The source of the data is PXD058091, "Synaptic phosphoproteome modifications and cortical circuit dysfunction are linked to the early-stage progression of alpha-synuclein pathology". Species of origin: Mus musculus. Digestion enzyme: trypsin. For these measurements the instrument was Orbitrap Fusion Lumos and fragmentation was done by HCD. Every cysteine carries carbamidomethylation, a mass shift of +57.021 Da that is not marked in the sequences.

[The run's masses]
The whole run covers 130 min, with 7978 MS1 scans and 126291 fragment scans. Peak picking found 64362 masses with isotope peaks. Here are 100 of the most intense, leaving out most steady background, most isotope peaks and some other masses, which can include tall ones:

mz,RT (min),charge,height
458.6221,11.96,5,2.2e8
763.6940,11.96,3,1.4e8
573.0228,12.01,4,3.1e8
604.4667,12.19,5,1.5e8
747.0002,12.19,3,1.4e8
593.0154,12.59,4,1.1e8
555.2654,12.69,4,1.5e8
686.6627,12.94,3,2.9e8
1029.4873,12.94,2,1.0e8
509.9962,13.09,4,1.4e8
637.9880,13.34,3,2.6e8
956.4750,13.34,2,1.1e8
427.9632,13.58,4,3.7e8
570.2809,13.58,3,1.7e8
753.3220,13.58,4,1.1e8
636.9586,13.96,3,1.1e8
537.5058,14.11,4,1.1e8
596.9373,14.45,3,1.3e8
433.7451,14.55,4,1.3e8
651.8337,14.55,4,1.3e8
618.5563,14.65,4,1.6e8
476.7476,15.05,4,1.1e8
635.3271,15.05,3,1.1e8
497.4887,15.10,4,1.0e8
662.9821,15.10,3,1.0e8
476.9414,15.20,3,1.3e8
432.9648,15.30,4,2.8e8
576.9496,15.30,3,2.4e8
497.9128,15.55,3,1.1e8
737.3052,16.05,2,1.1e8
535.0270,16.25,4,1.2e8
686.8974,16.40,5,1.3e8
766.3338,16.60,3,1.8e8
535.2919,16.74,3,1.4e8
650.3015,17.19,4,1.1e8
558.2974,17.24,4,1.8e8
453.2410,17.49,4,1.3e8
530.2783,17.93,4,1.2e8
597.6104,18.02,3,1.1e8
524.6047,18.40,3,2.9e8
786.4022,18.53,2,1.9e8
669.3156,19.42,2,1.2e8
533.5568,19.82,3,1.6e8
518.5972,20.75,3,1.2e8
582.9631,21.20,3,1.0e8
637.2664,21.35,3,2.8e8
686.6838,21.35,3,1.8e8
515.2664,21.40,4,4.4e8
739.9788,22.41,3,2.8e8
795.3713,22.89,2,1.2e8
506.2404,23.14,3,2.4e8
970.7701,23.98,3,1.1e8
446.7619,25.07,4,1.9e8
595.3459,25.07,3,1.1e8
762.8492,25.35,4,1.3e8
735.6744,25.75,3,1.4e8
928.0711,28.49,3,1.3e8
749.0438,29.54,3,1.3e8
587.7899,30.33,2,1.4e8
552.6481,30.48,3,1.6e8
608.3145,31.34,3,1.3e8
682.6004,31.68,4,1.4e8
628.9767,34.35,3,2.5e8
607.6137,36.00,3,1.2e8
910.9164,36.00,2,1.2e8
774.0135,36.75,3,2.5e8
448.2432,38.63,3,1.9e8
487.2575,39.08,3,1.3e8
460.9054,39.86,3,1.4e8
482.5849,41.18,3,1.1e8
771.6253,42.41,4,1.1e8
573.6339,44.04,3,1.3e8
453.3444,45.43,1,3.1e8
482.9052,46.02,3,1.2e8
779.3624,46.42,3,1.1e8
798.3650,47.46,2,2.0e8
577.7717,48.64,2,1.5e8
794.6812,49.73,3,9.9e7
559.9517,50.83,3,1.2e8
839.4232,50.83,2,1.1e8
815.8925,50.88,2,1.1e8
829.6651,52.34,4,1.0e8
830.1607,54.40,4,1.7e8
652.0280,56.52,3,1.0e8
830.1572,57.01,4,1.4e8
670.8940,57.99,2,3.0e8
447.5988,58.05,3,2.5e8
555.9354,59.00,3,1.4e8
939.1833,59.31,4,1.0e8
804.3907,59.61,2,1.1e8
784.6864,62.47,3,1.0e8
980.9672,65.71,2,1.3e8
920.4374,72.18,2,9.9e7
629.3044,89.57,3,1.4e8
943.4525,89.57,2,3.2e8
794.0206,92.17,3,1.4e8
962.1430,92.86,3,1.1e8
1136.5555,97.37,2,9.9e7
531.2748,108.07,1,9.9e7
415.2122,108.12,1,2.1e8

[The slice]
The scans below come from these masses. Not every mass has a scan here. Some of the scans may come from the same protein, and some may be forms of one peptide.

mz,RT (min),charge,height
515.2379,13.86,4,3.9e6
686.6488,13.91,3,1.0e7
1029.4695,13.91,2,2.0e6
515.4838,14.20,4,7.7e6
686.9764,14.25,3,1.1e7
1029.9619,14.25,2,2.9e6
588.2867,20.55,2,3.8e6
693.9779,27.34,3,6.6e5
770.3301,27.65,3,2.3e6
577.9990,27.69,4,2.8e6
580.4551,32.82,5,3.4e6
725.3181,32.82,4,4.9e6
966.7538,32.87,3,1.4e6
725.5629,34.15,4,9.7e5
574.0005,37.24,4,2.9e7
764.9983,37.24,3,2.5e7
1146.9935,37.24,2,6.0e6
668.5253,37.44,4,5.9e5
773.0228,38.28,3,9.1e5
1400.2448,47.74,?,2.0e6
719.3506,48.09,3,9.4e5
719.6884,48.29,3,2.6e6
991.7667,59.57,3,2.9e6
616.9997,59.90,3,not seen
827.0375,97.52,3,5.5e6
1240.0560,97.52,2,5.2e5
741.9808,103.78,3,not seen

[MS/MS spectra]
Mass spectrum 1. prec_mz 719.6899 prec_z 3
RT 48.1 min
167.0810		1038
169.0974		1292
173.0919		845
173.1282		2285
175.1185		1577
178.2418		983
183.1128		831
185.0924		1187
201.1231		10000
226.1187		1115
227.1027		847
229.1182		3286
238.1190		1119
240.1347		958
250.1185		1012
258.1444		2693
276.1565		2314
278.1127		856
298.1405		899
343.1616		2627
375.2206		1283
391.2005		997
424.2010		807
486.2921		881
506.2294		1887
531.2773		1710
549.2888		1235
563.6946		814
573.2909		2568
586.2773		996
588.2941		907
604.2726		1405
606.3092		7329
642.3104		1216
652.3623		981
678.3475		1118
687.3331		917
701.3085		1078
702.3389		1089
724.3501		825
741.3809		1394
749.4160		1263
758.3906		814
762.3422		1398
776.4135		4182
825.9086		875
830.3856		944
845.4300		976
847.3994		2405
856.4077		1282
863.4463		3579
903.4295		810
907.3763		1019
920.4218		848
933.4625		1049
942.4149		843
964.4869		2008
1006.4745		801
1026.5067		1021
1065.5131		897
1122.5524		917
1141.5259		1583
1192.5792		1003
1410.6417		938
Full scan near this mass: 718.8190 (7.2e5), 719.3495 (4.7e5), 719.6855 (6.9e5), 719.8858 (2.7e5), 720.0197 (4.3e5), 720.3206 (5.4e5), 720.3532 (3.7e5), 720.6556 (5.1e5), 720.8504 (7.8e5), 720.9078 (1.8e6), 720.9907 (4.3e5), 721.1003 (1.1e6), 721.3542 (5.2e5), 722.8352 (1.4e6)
Annotation:
201.12	a2
229.12	b2
250.12	int(NY-CO)
258.14	y2-H2O
276.16	y2
278.11	int(NY)
343.16	b3
375.22	y3
391.20	int(LNY)
506.23	b4
531.28	y5-H2O
549.29	y5
588.29	y6-H2O
606.31	y6
758.39	y8-H2O
776.41	y8
825.91	y17²⁺
845.43	y9-H2O
863.45	y9
964.49	y10
1122.55	y12
Peptide: DLNYLKDGN[Deamidated]GTTSGIGSSVEK as its M+1 isotope (65%); else DLNYLKDGNGTTSGIGSSVEK as its M+2 isotope (25%)

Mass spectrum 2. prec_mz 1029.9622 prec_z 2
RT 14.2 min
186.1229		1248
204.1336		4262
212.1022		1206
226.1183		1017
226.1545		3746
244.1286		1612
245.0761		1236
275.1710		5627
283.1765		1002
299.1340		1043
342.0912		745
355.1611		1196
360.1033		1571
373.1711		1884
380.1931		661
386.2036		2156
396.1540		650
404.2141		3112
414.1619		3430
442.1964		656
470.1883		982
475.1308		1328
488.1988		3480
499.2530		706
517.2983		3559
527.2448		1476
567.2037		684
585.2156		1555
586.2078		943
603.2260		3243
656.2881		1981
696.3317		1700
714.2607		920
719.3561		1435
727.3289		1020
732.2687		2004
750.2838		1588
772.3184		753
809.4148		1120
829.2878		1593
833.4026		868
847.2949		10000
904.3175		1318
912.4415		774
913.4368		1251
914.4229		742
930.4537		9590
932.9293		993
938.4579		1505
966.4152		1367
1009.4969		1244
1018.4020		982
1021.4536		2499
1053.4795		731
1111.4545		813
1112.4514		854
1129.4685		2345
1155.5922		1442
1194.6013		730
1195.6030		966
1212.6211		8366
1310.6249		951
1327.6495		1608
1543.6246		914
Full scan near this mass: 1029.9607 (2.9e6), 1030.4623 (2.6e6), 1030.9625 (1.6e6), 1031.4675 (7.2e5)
Annotation:
186.12	y2-H2O
204.13	y2
212.10	int(PN)
226.12	b2-H2O
226.15	int(PK)
244.13	b2
245.08	int(DE)
275.17	y3
283.18	int(GPK)
299.13	int(PNS)
342.09	int(DED-H2O)
355.16	b3-H2O
360.10	int(DED)
373.17	b3
386.20	y4-H2O
404.21	y4
414.16	int(PNSD)
470.19	b4-H2O
475.13	int(DEDD)
488.20	b4
517.30	y5
527.24	int(PNSDL)
585.22	b5-H2O
603.23	b5
656.29	int(PNSDLE)
714.26	b6-H2O
719.36	y7
732.27	b6
829.29	b7-H2O
833.40	y8
847.29	b7
904.32	b8
912.44	y9-H2O
930.45	y9
1021.45	parent-NH3²⁺
1111.45	b10-H2O
1112.45	b10-H2O iso1
1129.47	b10
1155.59	y11
1194.60	y12-H2O
1195.60	y12-NH3
1212.62	y12
1310.62	y13-NH3
1327.65	y13
Peptide: KDEDDEN[Deamidated]GPKPNSDLEAGK (99%)

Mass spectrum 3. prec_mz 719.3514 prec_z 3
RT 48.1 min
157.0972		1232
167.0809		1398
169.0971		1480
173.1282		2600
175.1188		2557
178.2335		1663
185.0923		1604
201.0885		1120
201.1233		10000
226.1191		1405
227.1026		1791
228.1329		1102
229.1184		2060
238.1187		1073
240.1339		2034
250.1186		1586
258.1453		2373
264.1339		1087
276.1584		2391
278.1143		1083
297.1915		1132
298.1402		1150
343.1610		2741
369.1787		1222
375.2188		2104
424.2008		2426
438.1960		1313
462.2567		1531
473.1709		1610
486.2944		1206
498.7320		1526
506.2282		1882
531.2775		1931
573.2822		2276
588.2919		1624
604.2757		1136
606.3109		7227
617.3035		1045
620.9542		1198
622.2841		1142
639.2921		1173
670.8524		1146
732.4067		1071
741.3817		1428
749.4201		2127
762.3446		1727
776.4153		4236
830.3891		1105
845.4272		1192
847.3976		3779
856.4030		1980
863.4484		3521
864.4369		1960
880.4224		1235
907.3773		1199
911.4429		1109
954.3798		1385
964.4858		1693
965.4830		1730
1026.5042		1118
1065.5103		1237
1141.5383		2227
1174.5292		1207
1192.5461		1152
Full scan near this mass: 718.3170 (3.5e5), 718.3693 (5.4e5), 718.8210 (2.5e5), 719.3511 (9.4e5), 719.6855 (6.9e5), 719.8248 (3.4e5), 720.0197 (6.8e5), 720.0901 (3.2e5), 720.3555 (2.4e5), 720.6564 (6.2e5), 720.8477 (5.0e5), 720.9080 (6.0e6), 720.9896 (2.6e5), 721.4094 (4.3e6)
Annotation:
201.12	a2
228.13	int(LN)
229.12	b2
250.12	int(NY-CO)
258.15	y2-H2O
276.16	y2
278.11	int(NY)
343.16	b3
375.22	y3
462.26	y4
506.23	b4
531.28	y5-H2O
588.29	y6-H2O
606.31	y6
639.29	y14-NH3²⁺
776.42	y8
845.43	y9-H2O
863.45	y9
964.49	y10
965.48	y10 iso1
1174.53	b11-H2O
1192.55	b11
Peptide: DLNYLKDGN[Deamidated]GTTSGIGSSVEK (90%)

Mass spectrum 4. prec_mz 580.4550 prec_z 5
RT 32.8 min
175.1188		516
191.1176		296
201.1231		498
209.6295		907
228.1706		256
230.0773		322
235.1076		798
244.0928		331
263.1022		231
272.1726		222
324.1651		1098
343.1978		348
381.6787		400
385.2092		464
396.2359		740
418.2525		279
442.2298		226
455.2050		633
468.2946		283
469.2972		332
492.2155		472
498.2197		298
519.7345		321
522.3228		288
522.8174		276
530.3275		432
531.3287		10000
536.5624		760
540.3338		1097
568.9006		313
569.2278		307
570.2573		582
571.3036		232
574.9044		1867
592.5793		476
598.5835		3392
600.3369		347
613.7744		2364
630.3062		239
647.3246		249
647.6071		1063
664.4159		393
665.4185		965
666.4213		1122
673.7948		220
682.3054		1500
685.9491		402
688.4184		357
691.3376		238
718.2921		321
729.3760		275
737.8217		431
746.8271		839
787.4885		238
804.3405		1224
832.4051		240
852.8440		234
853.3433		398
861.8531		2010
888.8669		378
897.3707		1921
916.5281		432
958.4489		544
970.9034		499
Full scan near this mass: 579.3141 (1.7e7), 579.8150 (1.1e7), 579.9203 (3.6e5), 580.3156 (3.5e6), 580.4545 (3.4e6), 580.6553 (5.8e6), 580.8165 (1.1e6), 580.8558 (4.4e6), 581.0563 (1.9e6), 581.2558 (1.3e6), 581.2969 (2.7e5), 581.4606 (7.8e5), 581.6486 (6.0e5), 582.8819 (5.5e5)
Annotation:
175.12	y1
209.63	y3²⁺
228.17	b2
230.08	int(ND)
235.11	int(DF-CO)
244.09	int(EN)
263.10	int(DF)
324.17	y5²⁺
343.20	b3
381.68	y6²⁺
418.25	y3
455.21	y11³⁺
498.22	y12³⁺
519.73	y8²⁺
536.56	y13³⁺
570.26	y9²⁺
574.90	y14³⁺
598.58	y15³⁺
600.34	b6
613.77	y10²⁺
647.32	y5
647.61	y16³⁺
673.79	y11-NH3²⁺
682.31	y11²⁺
685.95	y17³⁺
729.38	b7
737.82	y12-H2O²⁺
746.83	y12²⁺
804.34	y13²⁺
852.84	y14-H2O²⁺
853.34	y14-NH3²⁺
861.85	y14²⁺
897.37	y15²⁺
958.45	b9
970.90	y16²⁺
Peptide: VKDIGSENDFADDEHSTFEDNDSRR (99%)

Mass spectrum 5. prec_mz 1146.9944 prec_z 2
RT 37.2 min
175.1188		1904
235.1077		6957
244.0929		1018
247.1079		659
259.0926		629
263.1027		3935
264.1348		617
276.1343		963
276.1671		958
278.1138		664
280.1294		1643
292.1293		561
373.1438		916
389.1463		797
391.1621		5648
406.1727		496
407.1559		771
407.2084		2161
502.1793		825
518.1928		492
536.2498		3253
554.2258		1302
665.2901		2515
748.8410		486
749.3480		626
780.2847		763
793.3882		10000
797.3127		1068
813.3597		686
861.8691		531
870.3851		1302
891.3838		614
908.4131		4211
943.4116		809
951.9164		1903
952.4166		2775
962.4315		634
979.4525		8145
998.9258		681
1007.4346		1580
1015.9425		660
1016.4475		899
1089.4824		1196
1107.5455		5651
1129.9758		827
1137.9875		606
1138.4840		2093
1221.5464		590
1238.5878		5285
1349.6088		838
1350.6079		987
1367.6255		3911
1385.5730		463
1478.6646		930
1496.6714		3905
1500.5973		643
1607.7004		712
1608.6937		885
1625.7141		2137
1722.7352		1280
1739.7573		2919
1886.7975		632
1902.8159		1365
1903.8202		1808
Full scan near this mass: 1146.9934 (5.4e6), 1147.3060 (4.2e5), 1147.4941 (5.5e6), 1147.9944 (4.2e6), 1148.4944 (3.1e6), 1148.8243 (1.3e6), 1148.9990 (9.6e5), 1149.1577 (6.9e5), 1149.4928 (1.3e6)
Annotation:
175.12	y1
235.11	a2
244.09	int(NE)
259.09	int(EE)
263.10	b2
264.13	int(QY-CO)
276.13	int(FQ)
276.17	y2
278.11	int(YN)
292.13	int(QY)
389.15	int(YNE-H2O)
391.16	b3
406.17	int(QYN)
407.16	int(YNE)
407.21	y3
502.18	int(NEEE)
536.25	y4
554.23	b4
665.29	y5
748.84	y12²⁺
749.35	y12²⁺ iso1
780.28	b6-NH3
793.39	y6
797.31	b6
813.36	y13²⁺
861.87	y14-NH3²⁺
870.39	y14²⁺
891.38	y7-NH3
908.41	y7
943.41	y15-NH3²⁺
951.92	y15²⁺
952.42	y15²⁺ iso1
962.43	y8-NH3
979.45	y8
1007.43	y16-NH3²⁺
1015.94	y16²⁺
1016.45	y16²⁺ iso1
1089.48	y17²⁺
1107.55	y9
1137.99	parent-H2O²⁺
1138.48	parent-NH3²⁺
1238.59	y10
1349.61	y11-H2O
1350.61	y11-NH3
1367.63	y11
1385.57	b11
1478.66	y12-H2O
1496.67	y12
1500.60	b12
1607.70	y13-H2O
1608.69	y13-NH3
1625.71	y13
1722.74	y14-NH3
1739.76	y14
1902.82	y15
1903.82	y15 iso1
Peptide: DFQYNEEEMKADKEEMTR (99%)

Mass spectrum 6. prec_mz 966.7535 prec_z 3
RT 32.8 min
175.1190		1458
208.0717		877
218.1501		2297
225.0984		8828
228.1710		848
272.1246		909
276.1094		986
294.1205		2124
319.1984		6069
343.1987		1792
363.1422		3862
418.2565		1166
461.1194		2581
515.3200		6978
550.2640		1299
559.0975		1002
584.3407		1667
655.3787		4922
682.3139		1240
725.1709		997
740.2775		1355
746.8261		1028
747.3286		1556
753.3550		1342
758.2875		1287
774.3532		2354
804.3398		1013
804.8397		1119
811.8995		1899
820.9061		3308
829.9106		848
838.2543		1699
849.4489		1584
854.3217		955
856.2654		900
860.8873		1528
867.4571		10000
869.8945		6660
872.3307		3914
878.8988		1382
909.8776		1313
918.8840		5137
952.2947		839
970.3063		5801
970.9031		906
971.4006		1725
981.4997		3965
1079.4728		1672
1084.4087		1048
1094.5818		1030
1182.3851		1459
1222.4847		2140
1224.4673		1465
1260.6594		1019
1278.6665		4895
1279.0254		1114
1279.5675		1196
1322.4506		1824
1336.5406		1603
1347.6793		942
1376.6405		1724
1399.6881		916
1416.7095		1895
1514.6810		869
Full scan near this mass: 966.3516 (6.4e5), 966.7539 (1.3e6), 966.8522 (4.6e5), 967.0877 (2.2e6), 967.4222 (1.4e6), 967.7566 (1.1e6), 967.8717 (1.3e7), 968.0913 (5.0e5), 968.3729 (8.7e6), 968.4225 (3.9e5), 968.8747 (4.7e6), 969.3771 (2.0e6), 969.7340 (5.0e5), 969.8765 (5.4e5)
The same neutral mass as scan 4, at another charge and at about the same time. Recurring here: that scan's b2, b3, y1, y3, y12²⁺, y13²⁺ and y16²⁺.
Annotation:
175.12	y1
228.17	b2
343.20	b3
418.26	y3
746.83	y12²⁺
747.33	y12²⁺ iso1
804.34	y13²⁺
804.84	y13²⁺ iso1
970.90	y16²⁺
971.40	y16²⁺ iso1
Peptide: VKDIGSENDFADDEHSTFEDNDSRR (90%)

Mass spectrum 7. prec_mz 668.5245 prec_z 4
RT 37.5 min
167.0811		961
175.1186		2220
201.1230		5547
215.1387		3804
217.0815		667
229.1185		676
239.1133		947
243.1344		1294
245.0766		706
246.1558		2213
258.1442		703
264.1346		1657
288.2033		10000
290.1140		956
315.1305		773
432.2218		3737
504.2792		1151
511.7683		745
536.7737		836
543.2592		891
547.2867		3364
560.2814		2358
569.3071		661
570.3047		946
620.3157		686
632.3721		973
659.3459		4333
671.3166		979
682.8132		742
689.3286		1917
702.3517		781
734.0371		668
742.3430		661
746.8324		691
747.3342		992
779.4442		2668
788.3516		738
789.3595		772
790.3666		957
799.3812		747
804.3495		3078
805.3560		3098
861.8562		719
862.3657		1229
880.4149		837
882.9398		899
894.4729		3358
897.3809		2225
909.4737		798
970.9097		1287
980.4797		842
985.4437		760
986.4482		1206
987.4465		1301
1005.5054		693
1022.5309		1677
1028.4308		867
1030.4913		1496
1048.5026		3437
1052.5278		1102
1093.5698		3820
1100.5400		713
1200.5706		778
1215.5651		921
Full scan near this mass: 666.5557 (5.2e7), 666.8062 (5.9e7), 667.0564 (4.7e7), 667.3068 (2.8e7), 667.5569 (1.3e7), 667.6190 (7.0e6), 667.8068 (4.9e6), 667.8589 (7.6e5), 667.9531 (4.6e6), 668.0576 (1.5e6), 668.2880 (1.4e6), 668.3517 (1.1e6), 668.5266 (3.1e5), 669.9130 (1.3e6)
Relative to scan 4, the neutral mass is about 227.17 Da lighter. Shared peaks include scan 4's y1, y12²⁺, y13²⁺, y14²⁺, y15²⁺ and y16²⁺.
Annotation:
175.12	y1
201.12	a2
229.12	b2
258.14	a3
746.83	y12²⁺
747.33	y12²⁺ iso1
804.35	y13²⁺
861.86	y14²⁺
862.37	y14²⁺ iso1
897.38	y15²⁺
970.91	y16²⁺
1028.43	y17²⁺
Peptide: DIGSENDFADDEHSTFEDNDSRR (90%)

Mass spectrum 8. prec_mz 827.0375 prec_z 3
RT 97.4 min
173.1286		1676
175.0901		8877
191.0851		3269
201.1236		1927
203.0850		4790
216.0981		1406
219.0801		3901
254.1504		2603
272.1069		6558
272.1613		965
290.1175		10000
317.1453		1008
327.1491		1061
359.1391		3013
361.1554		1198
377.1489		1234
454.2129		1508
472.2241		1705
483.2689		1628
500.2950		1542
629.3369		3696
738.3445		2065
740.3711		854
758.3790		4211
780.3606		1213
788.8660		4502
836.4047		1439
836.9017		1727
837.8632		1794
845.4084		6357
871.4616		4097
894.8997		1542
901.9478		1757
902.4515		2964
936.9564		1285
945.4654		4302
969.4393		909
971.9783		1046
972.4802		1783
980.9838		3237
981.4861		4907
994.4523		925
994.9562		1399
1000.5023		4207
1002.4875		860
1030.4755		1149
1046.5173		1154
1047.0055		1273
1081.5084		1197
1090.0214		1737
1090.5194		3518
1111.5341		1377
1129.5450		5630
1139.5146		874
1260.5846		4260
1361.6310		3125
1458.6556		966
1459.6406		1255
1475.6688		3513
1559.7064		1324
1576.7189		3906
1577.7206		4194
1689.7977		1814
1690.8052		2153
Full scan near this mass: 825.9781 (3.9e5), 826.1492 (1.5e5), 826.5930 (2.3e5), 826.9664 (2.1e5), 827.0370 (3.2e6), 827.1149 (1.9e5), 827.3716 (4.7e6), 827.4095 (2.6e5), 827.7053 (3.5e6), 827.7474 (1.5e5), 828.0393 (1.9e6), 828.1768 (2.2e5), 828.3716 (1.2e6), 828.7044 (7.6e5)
Annotation:
173.13	int(SI-CO)
175.09	a2
191.09	int(MS-CO)
201.12	int(SI)
203.09	b2
216.10	int(TN)
219.08	int(MS)
254.15	int(ASI-H2O)
272.11	b3-H2O
272.16	int(ASI)
290.12	b3
317.15	int(TNT)
377.15	int(SMAS)
500.30	y4-H3PO4
629.34	y5-H3PO4
738.34	y12-H3PO4²⁺
758.38	y6-H3PO4
788.87	y13-H3PO4²⁺
837.86	y13²⁺
845.41	y14-H3PO4²⁺
871.46	y7-H3PO4
901.95	y15-H3PO4²⁺
902.45	y15-H3PO4²⁺ iso1
945.47	y16-H3PO4²⁺
969.44	y7
980.98	y17-H3PO4²⁺
981.49	y17-H3PO4²⁺ iso1
994.45	y16²⁺
994.96	y16²⁺ iso1
1000.50	y8-H3PO4
1002.49	b10-H2O
1046.52	y18-H3PO4²⁺
1090.02	y19-H3PO4²⁺
1090.52	y19-H3PO4²⁺ iso1
1129.55	y9-H3PO4
1260.58	y10-H3PO4
1361.63	y11-H3PO4
1459.64	y11
1475.67	y12-H3PO4
1576.72	y13-H3PO4
1577.72	y13-H3PO4 iso1
1689.80	y14-H3PO4
1690.81	y14-H3PO4 iso1
Peptide: AMSMASILTNTMEELEES[Phospho]RQK (99%)

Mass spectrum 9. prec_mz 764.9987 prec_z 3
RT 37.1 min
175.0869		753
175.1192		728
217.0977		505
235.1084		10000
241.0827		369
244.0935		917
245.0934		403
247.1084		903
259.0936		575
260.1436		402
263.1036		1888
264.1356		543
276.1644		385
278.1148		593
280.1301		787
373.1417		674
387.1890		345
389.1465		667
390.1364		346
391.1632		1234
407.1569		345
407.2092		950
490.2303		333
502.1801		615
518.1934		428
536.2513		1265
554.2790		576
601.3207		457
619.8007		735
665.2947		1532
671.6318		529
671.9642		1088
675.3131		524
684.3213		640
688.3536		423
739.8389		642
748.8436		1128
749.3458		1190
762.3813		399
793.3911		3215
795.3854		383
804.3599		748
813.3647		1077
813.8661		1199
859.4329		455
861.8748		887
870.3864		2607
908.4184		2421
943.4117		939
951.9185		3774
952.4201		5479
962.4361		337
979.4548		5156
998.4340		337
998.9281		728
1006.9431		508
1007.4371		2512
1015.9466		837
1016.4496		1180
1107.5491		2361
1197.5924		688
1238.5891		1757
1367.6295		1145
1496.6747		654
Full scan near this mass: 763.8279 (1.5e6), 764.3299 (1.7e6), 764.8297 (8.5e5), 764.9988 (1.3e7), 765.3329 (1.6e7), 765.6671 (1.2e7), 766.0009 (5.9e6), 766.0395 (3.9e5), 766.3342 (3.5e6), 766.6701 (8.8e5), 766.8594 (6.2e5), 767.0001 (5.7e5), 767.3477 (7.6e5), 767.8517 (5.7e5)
Same neutral mass as scan 5, at another charge and at about the same time. Recurring here: scan 5's y10, y11, y12, y12²⁺, y13²⁺, y14²⁺, y15²⁺ and y16²⁺.
Annotation:
175.12	y1
235.11	a2
241.08	int(EE-H2O)
244.09	int(NE)
245.09	b2-H2O
259.09	int(EE)
260.14	int(MK)
263.10	b2
276.16	y2
278.11	int(YN)
387.19	int(KEE)
389.15	int(YNE-H2O)
390.14	int(EEM)
391.16	b3
407.16	int(YNE)
407.21	y3
490.23	y8²⁺
502.18	int(NEEE)
536.25	y4
554.28	y9²⁺
619.80	y10²⁺
665.29	y5
675.31	y11-H2O²⁺
684.32	y11²⁺
739.84	y12-H2O²⁺
748.84	y12²⁺
749.35	y12²⁺ iso1
793.39	y6
804.36	y13-H2O²⁺
813.36	y13²⁺
813.87	y13²⁺ iso1
861.87	y14-NH3²⁺
870.39	y14²⁺
908.42	y7
943.41	y15-NH3²⁺
951.92	y15²⁺
952.42	y15²⁺ iso1
962.44	y8-NH3
979.45	y8
1006.94	y16-H2O²⁺
1007.44	y16-NH3²⁺
1015.95	y16²⁺
1016.45	y16²⁺ iso1
1107.55	y9
1238.59	y10
1367.63	y11
1496.67	y12
Peptide: DFQYNEEEMKADKEEMTR (99%)

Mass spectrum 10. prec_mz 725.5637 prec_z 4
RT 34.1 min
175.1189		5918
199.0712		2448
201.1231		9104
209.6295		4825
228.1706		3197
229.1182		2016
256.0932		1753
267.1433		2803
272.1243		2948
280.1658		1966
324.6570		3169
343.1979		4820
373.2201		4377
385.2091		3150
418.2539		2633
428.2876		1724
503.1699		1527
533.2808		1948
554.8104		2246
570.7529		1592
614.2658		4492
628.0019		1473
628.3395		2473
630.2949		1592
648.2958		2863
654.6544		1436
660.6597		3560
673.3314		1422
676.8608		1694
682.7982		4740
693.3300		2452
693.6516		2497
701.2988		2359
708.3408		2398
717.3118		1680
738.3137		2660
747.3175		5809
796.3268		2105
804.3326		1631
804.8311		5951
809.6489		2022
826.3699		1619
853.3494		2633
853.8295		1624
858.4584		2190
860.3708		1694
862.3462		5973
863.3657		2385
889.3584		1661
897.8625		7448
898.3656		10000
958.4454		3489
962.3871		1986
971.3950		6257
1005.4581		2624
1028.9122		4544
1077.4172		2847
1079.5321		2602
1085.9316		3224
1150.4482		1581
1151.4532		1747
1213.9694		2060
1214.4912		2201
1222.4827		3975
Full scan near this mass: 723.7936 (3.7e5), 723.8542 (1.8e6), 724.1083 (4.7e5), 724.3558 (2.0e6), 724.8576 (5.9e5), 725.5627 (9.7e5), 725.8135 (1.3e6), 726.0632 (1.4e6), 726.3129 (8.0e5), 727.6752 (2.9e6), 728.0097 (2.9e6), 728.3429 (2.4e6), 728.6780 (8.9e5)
Relative to scan 6, the neutral mass is about 0.99 Da heavier. Recurring here: that scan's b2, b3, y1 and y3. Shifted by that mass, divided by the ion's charge: that scan's y12²⁺ to 747.32, y13²⁺ to 804.83, y16²⁺ to 971.40.
Annotation:
175.12	y1
201.12	int(DI-CO)
209.63	y3²⁺
228.17	b2
229.12	int(DI)
267.14	y4²⁺
324.66	y5²⁺
343.20	b3
418.25	y3
533.28	y4
570.75	y9²⁺
614.27	y10²⁺
630.29	y5-H2O
682.80	y11²⁺
738.31	y12-H2O²⁺
747.32	y12²⁺
804.83	y13²⁺
853.83	y14-NH3²⁺
862.35	y14²⁺
889.36	y15-NH3²⁺
897.86	y15²⁺
898.37	y15²⁺ iso1
958.45	b9
962.39	y16-H2O²⁺
971.40	y16²⁺
1028.91	y17²⁺
1077.42	y18-NH3²⁺
1085.93	y18²⁺
1150.45	y19²⁺
1213.97	y21-NH3²⁺
1222.48	y21²⁺
Peptide: VKDIGSENDFADDEHSTFEDN[Deamidated]DSRR (98%)

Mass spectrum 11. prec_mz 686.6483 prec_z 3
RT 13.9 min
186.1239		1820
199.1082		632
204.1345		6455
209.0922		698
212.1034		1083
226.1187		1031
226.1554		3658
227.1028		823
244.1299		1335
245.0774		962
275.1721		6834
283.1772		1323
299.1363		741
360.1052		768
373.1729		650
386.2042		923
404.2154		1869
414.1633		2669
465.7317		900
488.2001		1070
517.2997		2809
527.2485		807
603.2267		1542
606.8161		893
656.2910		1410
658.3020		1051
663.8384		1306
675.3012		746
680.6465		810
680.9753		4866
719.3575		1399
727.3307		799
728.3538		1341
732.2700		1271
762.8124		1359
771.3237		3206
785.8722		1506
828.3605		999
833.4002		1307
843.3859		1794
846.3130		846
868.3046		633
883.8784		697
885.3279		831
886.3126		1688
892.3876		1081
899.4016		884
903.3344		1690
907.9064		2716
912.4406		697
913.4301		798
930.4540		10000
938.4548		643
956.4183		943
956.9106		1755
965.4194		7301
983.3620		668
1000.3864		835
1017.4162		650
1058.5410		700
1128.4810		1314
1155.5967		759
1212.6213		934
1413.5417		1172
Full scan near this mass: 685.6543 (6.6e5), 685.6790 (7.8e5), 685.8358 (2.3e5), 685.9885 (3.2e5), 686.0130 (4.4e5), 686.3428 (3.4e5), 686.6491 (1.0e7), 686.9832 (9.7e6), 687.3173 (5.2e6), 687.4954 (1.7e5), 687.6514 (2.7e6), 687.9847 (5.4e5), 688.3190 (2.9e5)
Against scan 2, the neutral mass is about 0.99 Da lighter. The peaks in common include that scan's y3, y4, y5, y7, y8, y9, y11 and y12. Shifted by that mass: that scan's b7 to 846.31, b8 to 903.33, b10 to 1128.48.
Annotation:
186.12	y2-H2O
204.13	y2
212.10	int(PN)
226.12	b2-H2O
226.16	int(PK)
227.10	b2-NH3
244.13	b2
245.08	int(DE)
275.17	y3
283.18	int(GPK)
299.14	int(PNS)
360.11	int(DED)
373.17	b3
386.20	y4-H2O
404.22	y4
414.16	int(PNSD)
465.73	y9²⁺
488.20	b4
517.30	y5
527.25	int(PNSDL)
603.23	b5
606.82	y12²⁺
656.29	int(PNSDLE)
663.84	y13²⁺
680.65	parent-H2O³⁺
680.98	parent-NH3³⁺
719.36	y7
728.35	y14²⁺
732.27	b6
762.81	b14-NH3²⁺
771.32	b14²⁺
785.87	y15²⁺
833.40	y8
843.39	y16²⁺
846.31	b7
883.88	b16-NH3²⁺
885.33	b8-H2O
886.31	b8-NH3
892.39	b16²⁺
899.40	y17-NH3²⁺
903.33	b8
907.91	y17²⁺
912.44	y9-H2O
913.43	y9-NH3
930.45	y9
956.42	b18²⁺
956.91	y18-NH3²⁺
965.42	y18²⁺
983.36	b9-NH3
1000.39	b9
1058.54	y10
1128.48	b10
1155.60	y11
1212.62	y12
Peptide: KDEDDENGPKPNSDLEAGK (99%)

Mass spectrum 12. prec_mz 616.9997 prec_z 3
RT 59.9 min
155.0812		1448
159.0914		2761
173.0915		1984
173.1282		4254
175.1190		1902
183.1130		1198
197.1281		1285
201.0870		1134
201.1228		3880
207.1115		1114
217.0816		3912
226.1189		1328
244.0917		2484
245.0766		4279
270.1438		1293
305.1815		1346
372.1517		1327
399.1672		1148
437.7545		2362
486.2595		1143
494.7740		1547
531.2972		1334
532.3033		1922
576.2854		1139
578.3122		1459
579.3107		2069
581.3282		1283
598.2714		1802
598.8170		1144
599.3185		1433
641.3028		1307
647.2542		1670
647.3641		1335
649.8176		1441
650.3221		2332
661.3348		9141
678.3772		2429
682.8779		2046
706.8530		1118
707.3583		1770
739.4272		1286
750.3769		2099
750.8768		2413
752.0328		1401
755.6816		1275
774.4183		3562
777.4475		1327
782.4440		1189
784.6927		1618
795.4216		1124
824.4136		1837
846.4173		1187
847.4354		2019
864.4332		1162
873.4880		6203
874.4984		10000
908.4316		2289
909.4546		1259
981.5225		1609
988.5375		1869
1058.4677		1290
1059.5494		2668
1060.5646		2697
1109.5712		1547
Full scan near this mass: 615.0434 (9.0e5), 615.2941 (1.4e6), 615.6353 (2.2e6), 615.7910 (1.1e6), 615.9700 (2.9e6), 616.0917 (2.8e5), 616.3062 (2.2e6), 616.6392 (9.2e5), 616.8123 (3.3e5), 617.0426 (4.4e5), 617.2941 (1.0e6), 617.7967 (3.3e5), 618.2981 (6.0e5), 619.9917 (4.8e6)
Annotation:
244.09	b2
372.15	b3
647.36	y11²⁺
682.88	y12²⁺
739.43	y13²⁺
981.52	y8
Peptide: DQQLAALQQEHLDVIK (90%)

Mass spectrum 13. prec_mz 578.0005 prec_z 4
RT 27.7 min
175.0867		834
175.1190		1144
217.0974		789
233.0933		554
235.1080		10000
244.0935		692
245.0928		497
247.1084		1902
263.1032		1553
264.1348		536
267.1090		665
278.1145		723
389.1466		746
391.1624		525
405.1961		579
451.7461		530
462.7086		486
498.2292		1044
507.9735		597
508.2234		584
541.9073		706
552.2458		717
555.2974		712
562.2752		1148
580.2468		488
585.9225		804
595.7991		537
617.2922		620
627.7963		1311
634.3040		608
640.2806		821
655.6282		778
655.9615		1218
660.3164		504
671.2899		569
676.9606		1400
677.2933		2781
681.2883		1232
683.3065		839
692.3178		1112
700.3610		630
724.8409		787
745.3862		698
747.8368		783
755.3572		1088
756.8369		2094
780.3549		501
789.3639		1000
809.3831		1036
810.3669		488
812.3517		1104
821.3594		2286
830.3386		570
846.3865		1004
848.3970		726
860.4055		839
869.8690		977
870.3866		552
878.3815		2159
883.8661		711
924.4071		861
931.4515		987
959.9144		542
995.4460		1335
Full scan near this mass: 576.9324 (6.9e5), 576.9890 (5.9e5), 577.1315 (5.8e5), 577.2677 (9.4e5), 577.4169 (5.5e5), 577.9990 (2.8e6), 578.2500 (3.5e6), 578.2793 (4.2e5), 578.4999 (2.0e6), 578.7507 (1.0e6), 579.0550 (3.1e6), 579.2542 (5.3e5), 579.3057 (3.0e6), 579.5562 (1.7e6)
Against scan 9, the neutral mass is about 16.00 Da heavier. Recurring here: that scan's b2, b3 and y1. Moved by the same mass: that scan's y4 to 552.25, y5 to 681.29, y6 to 809.38, y7 to 924.41, y8 to 995.45.
Annotation:
175.12	y1
235.11	a2
244.09	int(NE)
245.09	b2-H2O
263.10	b2
278.11	int(YN)
391.16	b3
405.20	y6²⁺
462.71	y7²⁺
498.23	y8²⁺
552.25	y4
562.28	y9²⁺
585.92	y14³⁺
595.80	y10-CH4SO²⁺
617.29	y5-CH4SO
627.80	y10²⁺
640.28	y15³⁺
660.32	y11-CH4SO²⁺
681.29	y5
683.31	y11-H2O²⁺
692.32	y11²⁺
724.84	y12-CH4SO²⁺
745.39	y6-CH4SO
747.84	y12-H2O²⁺
756.84	y12²⁺
789.36	y13-CH4SO²⁺
809.38	y6
812.35	y13-H2O²⁺
821.36	y13²⁺
846.39	y14-CH4SO²⁺
869.87	y14-NH3²⁺
878.38	y14²⁺
924.41	y7
931.45	y8-CH4SO
959.91	y15²⁺
995.45	y8
Peptide: DFQYNEEEMKADKEEM[Oxidation]TR (99%)

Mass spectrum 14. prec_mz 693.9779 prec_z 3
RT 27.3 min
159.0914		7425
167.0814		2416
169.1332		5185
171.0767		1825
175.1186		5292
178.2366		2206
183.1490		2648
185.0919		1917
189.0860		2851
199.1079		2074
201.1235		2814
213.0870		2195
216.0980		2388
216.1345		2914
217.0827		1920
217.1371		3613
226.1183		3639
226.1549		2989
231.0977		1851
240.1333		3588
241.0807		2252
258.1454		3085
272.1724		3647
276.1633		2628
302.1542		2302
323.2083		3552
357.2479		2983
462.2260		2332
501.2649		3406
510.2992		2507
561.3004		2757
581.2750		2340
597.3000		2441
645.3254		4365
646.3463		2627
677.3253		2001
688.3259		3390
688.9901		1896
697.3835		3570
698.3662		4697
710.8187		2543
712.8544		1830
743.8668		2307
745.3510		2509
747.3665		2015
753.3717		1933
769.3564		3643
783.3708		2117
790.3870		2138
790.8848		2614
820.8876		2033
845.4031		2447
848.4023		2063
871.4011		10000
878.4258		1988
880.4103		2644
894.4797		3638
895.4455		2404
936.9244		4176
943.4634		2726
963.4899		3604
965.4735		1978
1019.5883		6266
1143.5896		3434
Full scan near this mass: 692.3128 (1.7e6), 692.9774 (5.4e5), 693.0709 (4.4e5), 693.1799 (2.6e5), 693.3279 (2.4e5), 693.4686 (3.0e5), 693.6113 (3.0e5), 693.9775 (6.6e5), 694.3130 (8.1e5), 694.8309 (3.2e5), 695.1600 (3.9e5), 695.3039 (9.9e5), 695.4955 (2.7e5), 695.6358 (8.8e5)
Annotation:
159.09	Imm-W
175.12	y1
189.09	a2
217.08	b2
276.16	y2
462.23	y4
561.30	y5
698.37	y6
790.39	y15-H3PO4²⁺
790.88	y15-H3PO4²⁺ iso1
894.48	y8
963.49	y9-H3PO4
Peptide: SEWSDASQKS[Phospho]PVHVGETR (90%)

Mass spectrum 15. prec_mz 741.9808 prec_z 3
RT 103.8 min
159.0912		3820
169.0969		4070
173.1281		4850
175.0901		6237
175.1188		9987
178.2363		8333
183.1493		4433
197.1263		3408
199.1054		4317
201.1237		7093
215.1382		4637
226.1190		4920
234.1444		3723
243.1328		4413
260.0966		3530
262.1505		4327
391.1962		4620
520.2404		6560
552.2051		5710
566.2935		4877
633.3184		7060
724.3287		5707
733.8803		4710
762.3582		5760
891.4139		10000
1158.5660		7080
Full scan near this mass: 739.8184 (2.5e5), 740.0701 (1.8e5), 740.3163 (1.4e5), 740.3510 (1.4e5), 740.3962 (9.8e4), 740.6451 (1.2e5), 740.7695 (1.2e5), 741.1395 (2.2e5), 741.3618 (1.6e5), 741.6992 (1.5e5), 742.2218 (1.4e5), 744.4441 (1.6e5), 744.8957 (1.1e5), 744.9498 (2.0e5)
Annotation:
175.09	a2
175.12	y1
262.15	y2
391.20	y3
520.24	y4
633.32	y5
762.36	y6
891.41	y7
Peptide: AMS[Phospho]MASILTN[Deamidated]TMEELEESR (55%); else AMSMAS[Phospho]ILTNTMEELEESR as its M+1 isotope (10%); else AMSMASILTNT[Phospho]MEELEESR as its M+1 isotope (10%); else AMS[Phospho]MASILTNTMEELEESR as its M+1 isotope (10%)

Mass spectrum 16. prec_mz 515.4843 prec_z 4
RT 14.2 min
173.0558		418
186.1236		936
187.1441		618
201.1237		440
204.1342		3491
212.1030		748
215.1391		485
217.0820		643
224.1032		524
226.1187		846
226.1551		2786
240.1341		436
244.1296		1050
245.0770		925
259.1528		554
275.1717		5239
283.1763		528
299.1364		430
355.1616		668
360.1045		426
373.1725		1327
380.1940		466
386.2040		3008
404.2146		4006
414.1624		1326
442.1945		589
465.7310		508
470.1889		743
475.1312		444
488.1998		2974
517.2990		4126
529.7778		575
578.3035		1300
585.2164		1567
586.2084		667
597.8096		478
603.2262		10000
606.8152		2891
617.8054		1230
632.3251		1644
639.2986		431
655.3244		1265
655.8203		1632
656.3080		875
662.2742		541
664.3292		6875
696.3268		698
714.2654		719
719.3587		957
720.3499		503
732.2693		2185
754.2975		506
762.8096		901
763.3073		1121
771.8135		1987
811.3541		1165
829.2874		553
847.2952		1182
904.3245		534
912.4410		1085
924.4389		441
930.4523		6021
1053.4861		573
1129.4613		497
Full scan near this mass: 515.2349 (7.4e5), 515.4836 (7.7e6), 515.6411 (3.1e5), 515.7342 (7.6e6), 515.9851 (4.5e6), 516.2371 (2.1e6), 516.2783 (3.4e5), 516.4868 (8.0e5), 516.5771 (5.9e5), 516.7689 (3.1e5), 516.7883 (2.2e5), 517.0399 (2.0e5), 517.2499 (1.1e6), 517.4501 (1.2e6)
The same neutral mass as scan 2, in a different charge state and at about the same time. Shared peaks include that scan's b8, b10, y2, y3, y4, y5, y7 and y9.
Annotation:
173.06	int(N[Deamidated]G)
186.12	y2-H2O
204.13	y2
212.10	int(PN)
217.08	int(DE-CO)
226.12	b2-H2O
226.16	int(PK)
244.13	b2
245.08	int(DE)
259.15	y5²⁺
275.17	y3
283.18	int(GPK)
299.14	int(PNS)
355.16	b3-H2O
360.10	int(DED)
373.17	b3
386.20	y4-H2O
404.21	y4
414.16	int(PNSD)
465.73	y9²⁺
470.19	b4-H2O
475.13	int(DEDD)
488.20	b4
517.30	y5
529.78	y10²⁺
578.30	y11²⁺
585.22	b5-H2O
597.81	y12-H2O²⁺
603.23	b5
606.82	y12²⁺
632.33	y6
655.32	y13-H2O²⁺
655.82	y13-NH3²⁺
662.27	b12-NH3²⁺
664.33	y13²⁺
714.27	b6-H2O
719.36	y7
732.27	b6
762.81	b14-H2O²⁺
763.31	b14-NH3²⁺
771.81	b14²⁺
829.29	b7-H2O
847.30	b7
904.32	b8
912.44	y9-H2O
930.45	y9
1129.46	b10
Peptide: KDEDDEN[Deamidated]GPKPNSDLEAGK (99%)

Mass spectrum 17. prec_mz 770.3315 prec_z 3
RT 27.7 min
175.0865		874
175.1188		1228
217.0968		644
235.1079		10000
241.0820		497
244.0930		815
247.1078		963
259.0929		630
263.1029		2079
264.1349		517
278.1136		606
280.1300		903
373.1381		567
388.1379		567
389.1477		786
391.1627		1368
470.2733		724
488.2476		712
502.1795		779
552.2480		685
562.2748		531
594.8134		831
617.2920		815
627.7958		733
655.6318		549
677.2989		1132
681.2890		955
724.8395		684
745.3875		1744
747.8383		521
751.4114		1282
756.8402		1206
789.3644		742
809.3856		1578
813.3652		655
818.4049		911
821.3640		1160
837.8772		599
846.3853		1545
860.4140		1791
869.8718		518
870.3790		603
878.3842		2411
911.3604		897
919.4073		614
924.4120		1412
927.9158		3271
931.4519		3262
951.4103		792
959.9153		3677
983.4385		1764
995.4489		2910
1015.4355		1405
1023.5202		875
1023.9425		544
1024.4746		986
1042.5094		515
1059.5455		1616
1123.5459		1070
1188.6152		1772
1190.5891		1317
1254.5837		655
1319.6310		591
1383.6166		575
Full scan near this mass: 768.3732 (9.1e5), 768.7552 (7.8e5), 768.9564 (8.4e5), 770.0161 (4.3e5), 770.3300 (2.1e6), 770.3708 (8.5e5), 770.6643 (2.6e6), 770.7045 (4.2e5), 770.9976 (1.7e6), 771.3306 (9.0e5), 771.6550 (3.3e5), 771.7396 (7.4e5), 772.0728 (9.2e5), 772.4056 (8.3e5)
The same neutral mass as scan 13, in a different charge state and at about the same time. The peaks in common include scan 13's y7, y8, y9²⁺, y10²⁺, y12²⁺, y13²⁺, y14²⁺ and y15²⁺.
Annotation:
175.12	y1
235.11	a2
241.08	int(EE-H2O)
244.09	int(NE)
259.09	int(EE)
263.10	b2
278.11	int(YN)
373.14	int(NEE)
388.14	int(EEE)
391.16	b3
488.25	y4-CH4SO
502.18	int(NEEE)
552.25	y4
562.27	y9²⁺
617.29	y5-CH4SO
627.80	y10²⁺
681.29	y5
724.84	y12-CH4SO²⁺
745.39	y6-CH4SO
747.84	y12-H2O²⁺
756.84	y12²⁺
789.36	y13-CH4SO²⁺
809.39	y6
821.36	y13²⁺
846.39	y14-CH4SO²⁺
860.41	y7-CH4SO
869.87	y14-NH3²⁺
870.38	y14-NH3²⁺ iso1
878.38	y14²⁺
924.41	y7
927.92	y15-CH4SO²⁺
931.45	y8-CH4SO
959.92	y15²⁺
995.45	y8
1015.44	y16-NH3²⁺
1023.94	y16²⁺
1059.55	y9-CH4SO
1123.55	y9
1190.59	y10-CH4SO
1254.58	y10
1319.63	y11-CH4SO
1383.62	y11
Peptide: DFQYNEEEMKADKEEM[Oxidation]TR (99%)

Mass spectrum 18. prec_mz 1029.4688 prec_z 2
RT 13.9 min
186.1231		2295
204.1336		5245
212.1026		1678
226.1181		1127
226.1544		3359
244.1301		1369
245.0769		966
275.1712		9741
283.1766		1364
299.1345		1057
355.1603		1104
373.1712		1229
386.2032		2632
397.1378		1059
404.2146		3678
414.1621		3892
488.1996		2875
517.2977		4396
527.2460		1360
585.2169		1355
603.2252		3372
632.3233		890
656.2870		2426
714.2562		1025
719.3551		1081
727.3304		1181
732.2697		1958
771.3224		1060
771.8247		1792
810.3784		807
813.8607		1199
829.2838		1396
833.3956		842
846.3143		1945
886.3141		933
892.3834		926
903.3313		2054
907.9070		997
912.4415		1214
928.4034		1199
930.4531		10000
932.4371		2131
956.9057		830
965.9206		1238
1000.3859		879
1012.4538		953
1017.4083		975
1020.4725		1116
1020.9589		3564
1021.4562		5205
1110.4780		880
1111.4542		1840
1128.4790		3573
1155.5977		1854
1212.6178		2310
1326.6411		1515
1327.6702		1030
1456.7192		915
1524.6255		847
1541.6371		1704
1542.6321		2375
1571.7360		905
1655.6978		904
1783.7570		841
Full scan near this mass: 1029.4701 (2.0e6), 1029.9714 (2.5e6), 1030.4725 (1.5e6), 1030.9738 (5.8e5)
Same neutral mass as scan 11, in a different charge state and at about the same time. Shared peaks include that scan's y4, y5, y7, y8, y9, y11, y12 and y17²⁺.
Annotation:
186.12	y2-H2O
204.13	y2
212.10	int(PN)
226.12	b2-H2O
226.15	int(PK)
244.13	b2
245.08	int(DE)
275.17	y3
283.18	int(GPK)
299.13	int(PNS)
355.16	b3-H2O
373.17	b3
386.20	y4-H2O
404.21	y4
414.16	int(PNSD)
488.20	b4
517.30	y5
527.25	int(PNSDL)
585.22	b5-H2O
603.23	b5
632.32	y6
656.29	int(PNSDLE)
714.26	b6-H2O
719.36	y7
732.27	b6
771.32	b14²⁺
771.82	b14²⁺ iso1
829.28	b7-NH3
833.40	y8
846.31	b7
886.31	b8-NH3
892.38	b16²⁺
903.33	b8
907.91	y17²⁺
912.44	y9-H2O
930.45	y9
956.91	y18-NH3²⁺
1000.39	b9
1020.47	parent-H2O²⁺
1020.96	parent-NH3²⁺
1021.46	parent-NH3²⁺ iso1
1110.48	b10-H2O
1111.45	b10-NH3
1128.48	b10
1155.60	y11
1212.62	y12
1541.64	b14
1542.63	b14 iso1
1783.76	b16
Peptide: KDEDDENGPKPNSDLEAGK (99%)

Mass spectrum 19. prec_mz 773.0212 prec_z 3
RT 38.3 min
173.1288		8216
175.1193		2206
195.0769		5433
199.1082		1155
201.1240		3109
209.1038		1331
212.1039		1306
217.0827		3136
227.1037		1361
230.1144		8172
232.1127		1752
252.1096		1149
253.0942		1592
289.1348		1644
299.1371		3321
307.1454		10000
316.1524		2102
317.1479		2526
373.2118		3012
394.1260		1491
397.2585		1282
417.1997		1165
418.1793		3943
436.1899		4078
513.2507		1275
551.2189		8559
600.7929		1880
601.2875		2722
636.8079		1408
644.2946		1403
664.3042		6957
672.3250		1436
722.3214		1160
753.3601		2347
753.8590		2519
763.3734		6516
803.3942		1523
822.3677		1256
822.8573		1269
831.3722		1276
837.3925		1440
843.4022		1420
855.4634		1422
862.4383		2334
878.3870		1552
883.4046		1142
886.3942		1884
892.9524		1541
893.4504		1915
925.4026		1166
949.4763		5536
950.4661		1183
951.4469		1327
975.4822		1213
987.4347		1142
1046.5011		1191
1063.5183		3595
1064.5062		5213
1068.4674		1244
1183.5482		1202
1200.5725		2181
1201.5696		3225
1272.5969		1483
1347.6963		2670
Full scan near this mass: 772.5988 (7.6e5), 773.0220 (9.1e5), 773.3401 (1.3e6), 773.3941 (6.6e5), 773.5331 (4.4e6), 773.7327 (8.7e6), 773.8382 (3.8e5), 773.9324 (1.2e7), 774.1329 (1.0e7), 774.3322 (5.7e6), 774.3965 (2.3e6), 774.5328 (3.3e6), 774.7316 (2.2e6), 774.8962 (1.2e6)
Annotation:
217.08	b2
316.15	b3
373.21	y3
417.20	b4
601.29	b6
803.39	b8
1347.70	y12
Peptide: TDVTPSTTS[Phospho]PPSYDSVTKPEK (40%); else TDVTPSTTSPPSY[Phospho]DSVTKPEK (20%); else TDVTPS[Phospho]TTSPPSYDSVTKPEK (5%); else TDVTPST[Phospho]TSPPSYDSVTKPEK (5%)

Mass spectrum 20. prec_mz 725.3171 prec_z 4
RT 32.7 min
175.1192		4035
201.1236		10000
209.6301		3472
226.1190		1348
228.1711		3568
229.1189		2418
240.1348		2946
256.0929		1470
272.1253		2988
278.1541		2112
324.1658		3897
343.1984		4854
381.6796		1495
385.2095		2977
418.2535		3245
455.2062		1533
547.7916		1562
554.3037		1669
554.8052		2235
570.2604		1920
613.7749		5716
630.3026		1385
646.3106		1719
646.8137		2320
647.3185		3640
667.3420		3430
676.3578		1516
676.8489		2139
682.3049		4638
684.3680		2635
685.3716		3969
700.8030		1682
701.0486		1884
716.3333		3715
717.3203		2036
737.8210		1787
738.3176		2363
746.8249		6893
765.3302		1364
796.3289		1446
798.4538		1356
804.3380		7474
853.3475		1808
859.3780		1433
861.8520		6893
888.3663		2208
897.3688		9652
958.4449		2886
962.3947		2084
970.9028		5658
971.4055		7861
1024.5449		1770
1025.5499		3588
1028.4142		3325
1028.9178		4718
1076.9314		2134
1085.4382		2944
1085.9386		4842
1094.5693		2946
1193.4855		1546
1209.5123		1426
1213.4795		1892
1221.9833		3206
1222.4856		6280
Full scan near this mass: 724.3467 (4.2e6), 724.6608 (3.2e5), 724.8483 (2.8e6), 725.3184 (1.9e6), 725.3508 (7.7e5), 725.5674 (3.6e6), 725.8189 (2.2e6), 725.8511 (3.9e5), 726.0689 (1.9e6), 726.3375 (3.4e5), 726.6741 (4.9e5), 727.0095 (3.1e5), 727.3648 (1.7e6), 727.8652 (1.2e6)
The same neutral mass as scan 6, at another charge and at about the same time. The peaks in common include that scan's b2, b3, y1, y3, y12²⁺, y13²⁺ and y16²⁺.
Annotation:
175.12	y1
201.12	int(DI-CO)
209.63	y3²⁺
228.17	b2
229.12	int(DI)
324.17	y5²⁺
343.20	b3
381.68	y6²⁺
418.25	y3
455.21	y11³⁺
570.26	y9²⁺
613.77	y10²⁺
630.30	y5-NH3
647.32	y5
682.30	y11²⁺
737.82	y12-H2O²⁺
738.32	y12-NH3²⁺
746.82	y12²⁺
804.34	y13²⁺
853.35	y14-NH3²⁺
861.85	y14²⁺
888.37	y15-H2O²⁺
897.37	y15²⁺
958.44	b9
962.39	y16-NH3²⁺
970.90	y16²⁺
971.41	y16²⁺ iso1
1028.41	y17²⁺
1028.92	y17²⁺ iso1
1076.93	y18-NH3²⁺
1085.44	y18²⁺
1085.94	y18²⁺ iso1
1193.49	y20²⁺
1209.51	y10-NH3
1213.48	y21-NH3²⁺
1221.98	y21²⁺
1222.49	y21²⁺ iso1
Peptide: VKDIGSENDFADDEHSTFEDNDSRR (99%)

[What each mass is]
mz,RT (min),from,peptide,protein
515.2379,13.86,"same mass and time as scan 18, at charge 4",KDEDDENGPKPNSDLEAGK,Scn2a
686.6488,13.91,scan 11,KDEDDENGPKPNSDLEAGK,Scn2a
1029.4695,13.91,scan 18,KDEDDENGPKPNSDLEAGK,Scn2a
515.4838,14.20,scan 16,KDEDDEN[Deamidated]GPKPNSDLEAGK,Scn2a
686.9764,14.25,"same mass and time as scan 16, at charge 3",KDEDDEN[Deamidated]GPKPNSDLEAGK,Scn2a
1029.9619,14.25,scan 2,KDEDDEN[Deamidated]GPKPNSDLEAGK,Scn2a
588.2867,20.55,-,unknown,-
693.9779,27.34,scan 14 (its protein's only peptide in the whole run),SEWSDASQKS[Phospho]PVHVGETR,Trim24 (rests on one peptide)
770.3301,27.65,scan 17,DFQYNEEEMKADKEEM[Oxidation]TR,Atp6v1c1
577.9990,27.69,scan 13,DFQYNEEEMKADKEEM[Oxidation]TR,Atp6v1c1
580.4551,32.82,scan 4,VKDIGSENDFADDEHSTFEDNDSRR,Scn2a
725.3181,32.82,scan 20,VKDIGSENDFADDEHSTFEDNDSRR,Scn2a
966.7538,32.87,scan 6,VKDIGSENDFADDEHSTFEDNDSRR,Scn2a
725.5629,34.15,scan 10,VKDIGSENDFADDEHSTFEDN[Deamidated]DSRR,Scn2a
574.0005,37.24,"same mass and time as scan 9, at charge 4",DFQYNEEEMKADKEEMTR,Atp6v1c1
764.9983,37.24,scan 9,DFQYNEEEMKADKEEMTR,Atp6v1c1
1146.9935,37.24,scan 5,DFQYNEEEMKADKEEMTR,Atp6v1c1
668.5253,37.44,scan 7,DIGSENDFADDEHSTFEDNDSRR,Scn2a
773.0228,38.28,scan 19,TDVTPSTTS[Phospho]PPSYDSVTKPEK (only a guess),"Scn2a, if the peptide is right"
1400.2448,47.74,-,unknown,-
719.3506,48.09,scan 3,DLNYLKDGN[Deamidated]GTTSGIGSSVEK,Scn2a
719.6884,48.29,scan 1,DLNYLKDGN[Deamidated]GTTSGIGSSVEK as its M+1 isotope (uncertain),Scn2a
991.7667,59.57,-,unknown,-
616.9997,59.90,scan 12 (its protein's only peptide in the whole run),DQQLAALQQEHLDVIK,Golga3 (rests on one peptide)
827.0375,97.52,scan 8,AMSMASILTNTMEELEES[Phospho]RQK,Scn2a
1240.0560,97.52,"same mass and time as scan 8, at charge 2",AMSMASILTNTMEELEES[Phospho]RQK,Scn2a
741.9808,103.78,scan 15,AMS[Phospho]MASILTN[Deamidated]TMEELEESR (modification uncertain),Scn2a

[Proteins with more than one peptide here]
- Scans 1, 2, 3, 4, 6, 7, 8, 10, 11, 15, 16, 18 and 20: 6 peptides of Sodium channel protein type 2 subunit alpha (Scn2a, B1AWN6). These scans cover residues 42-60, 584-608, 705-725 and 1065-1085 of its 2006 residues. Scan 19 may belong here too.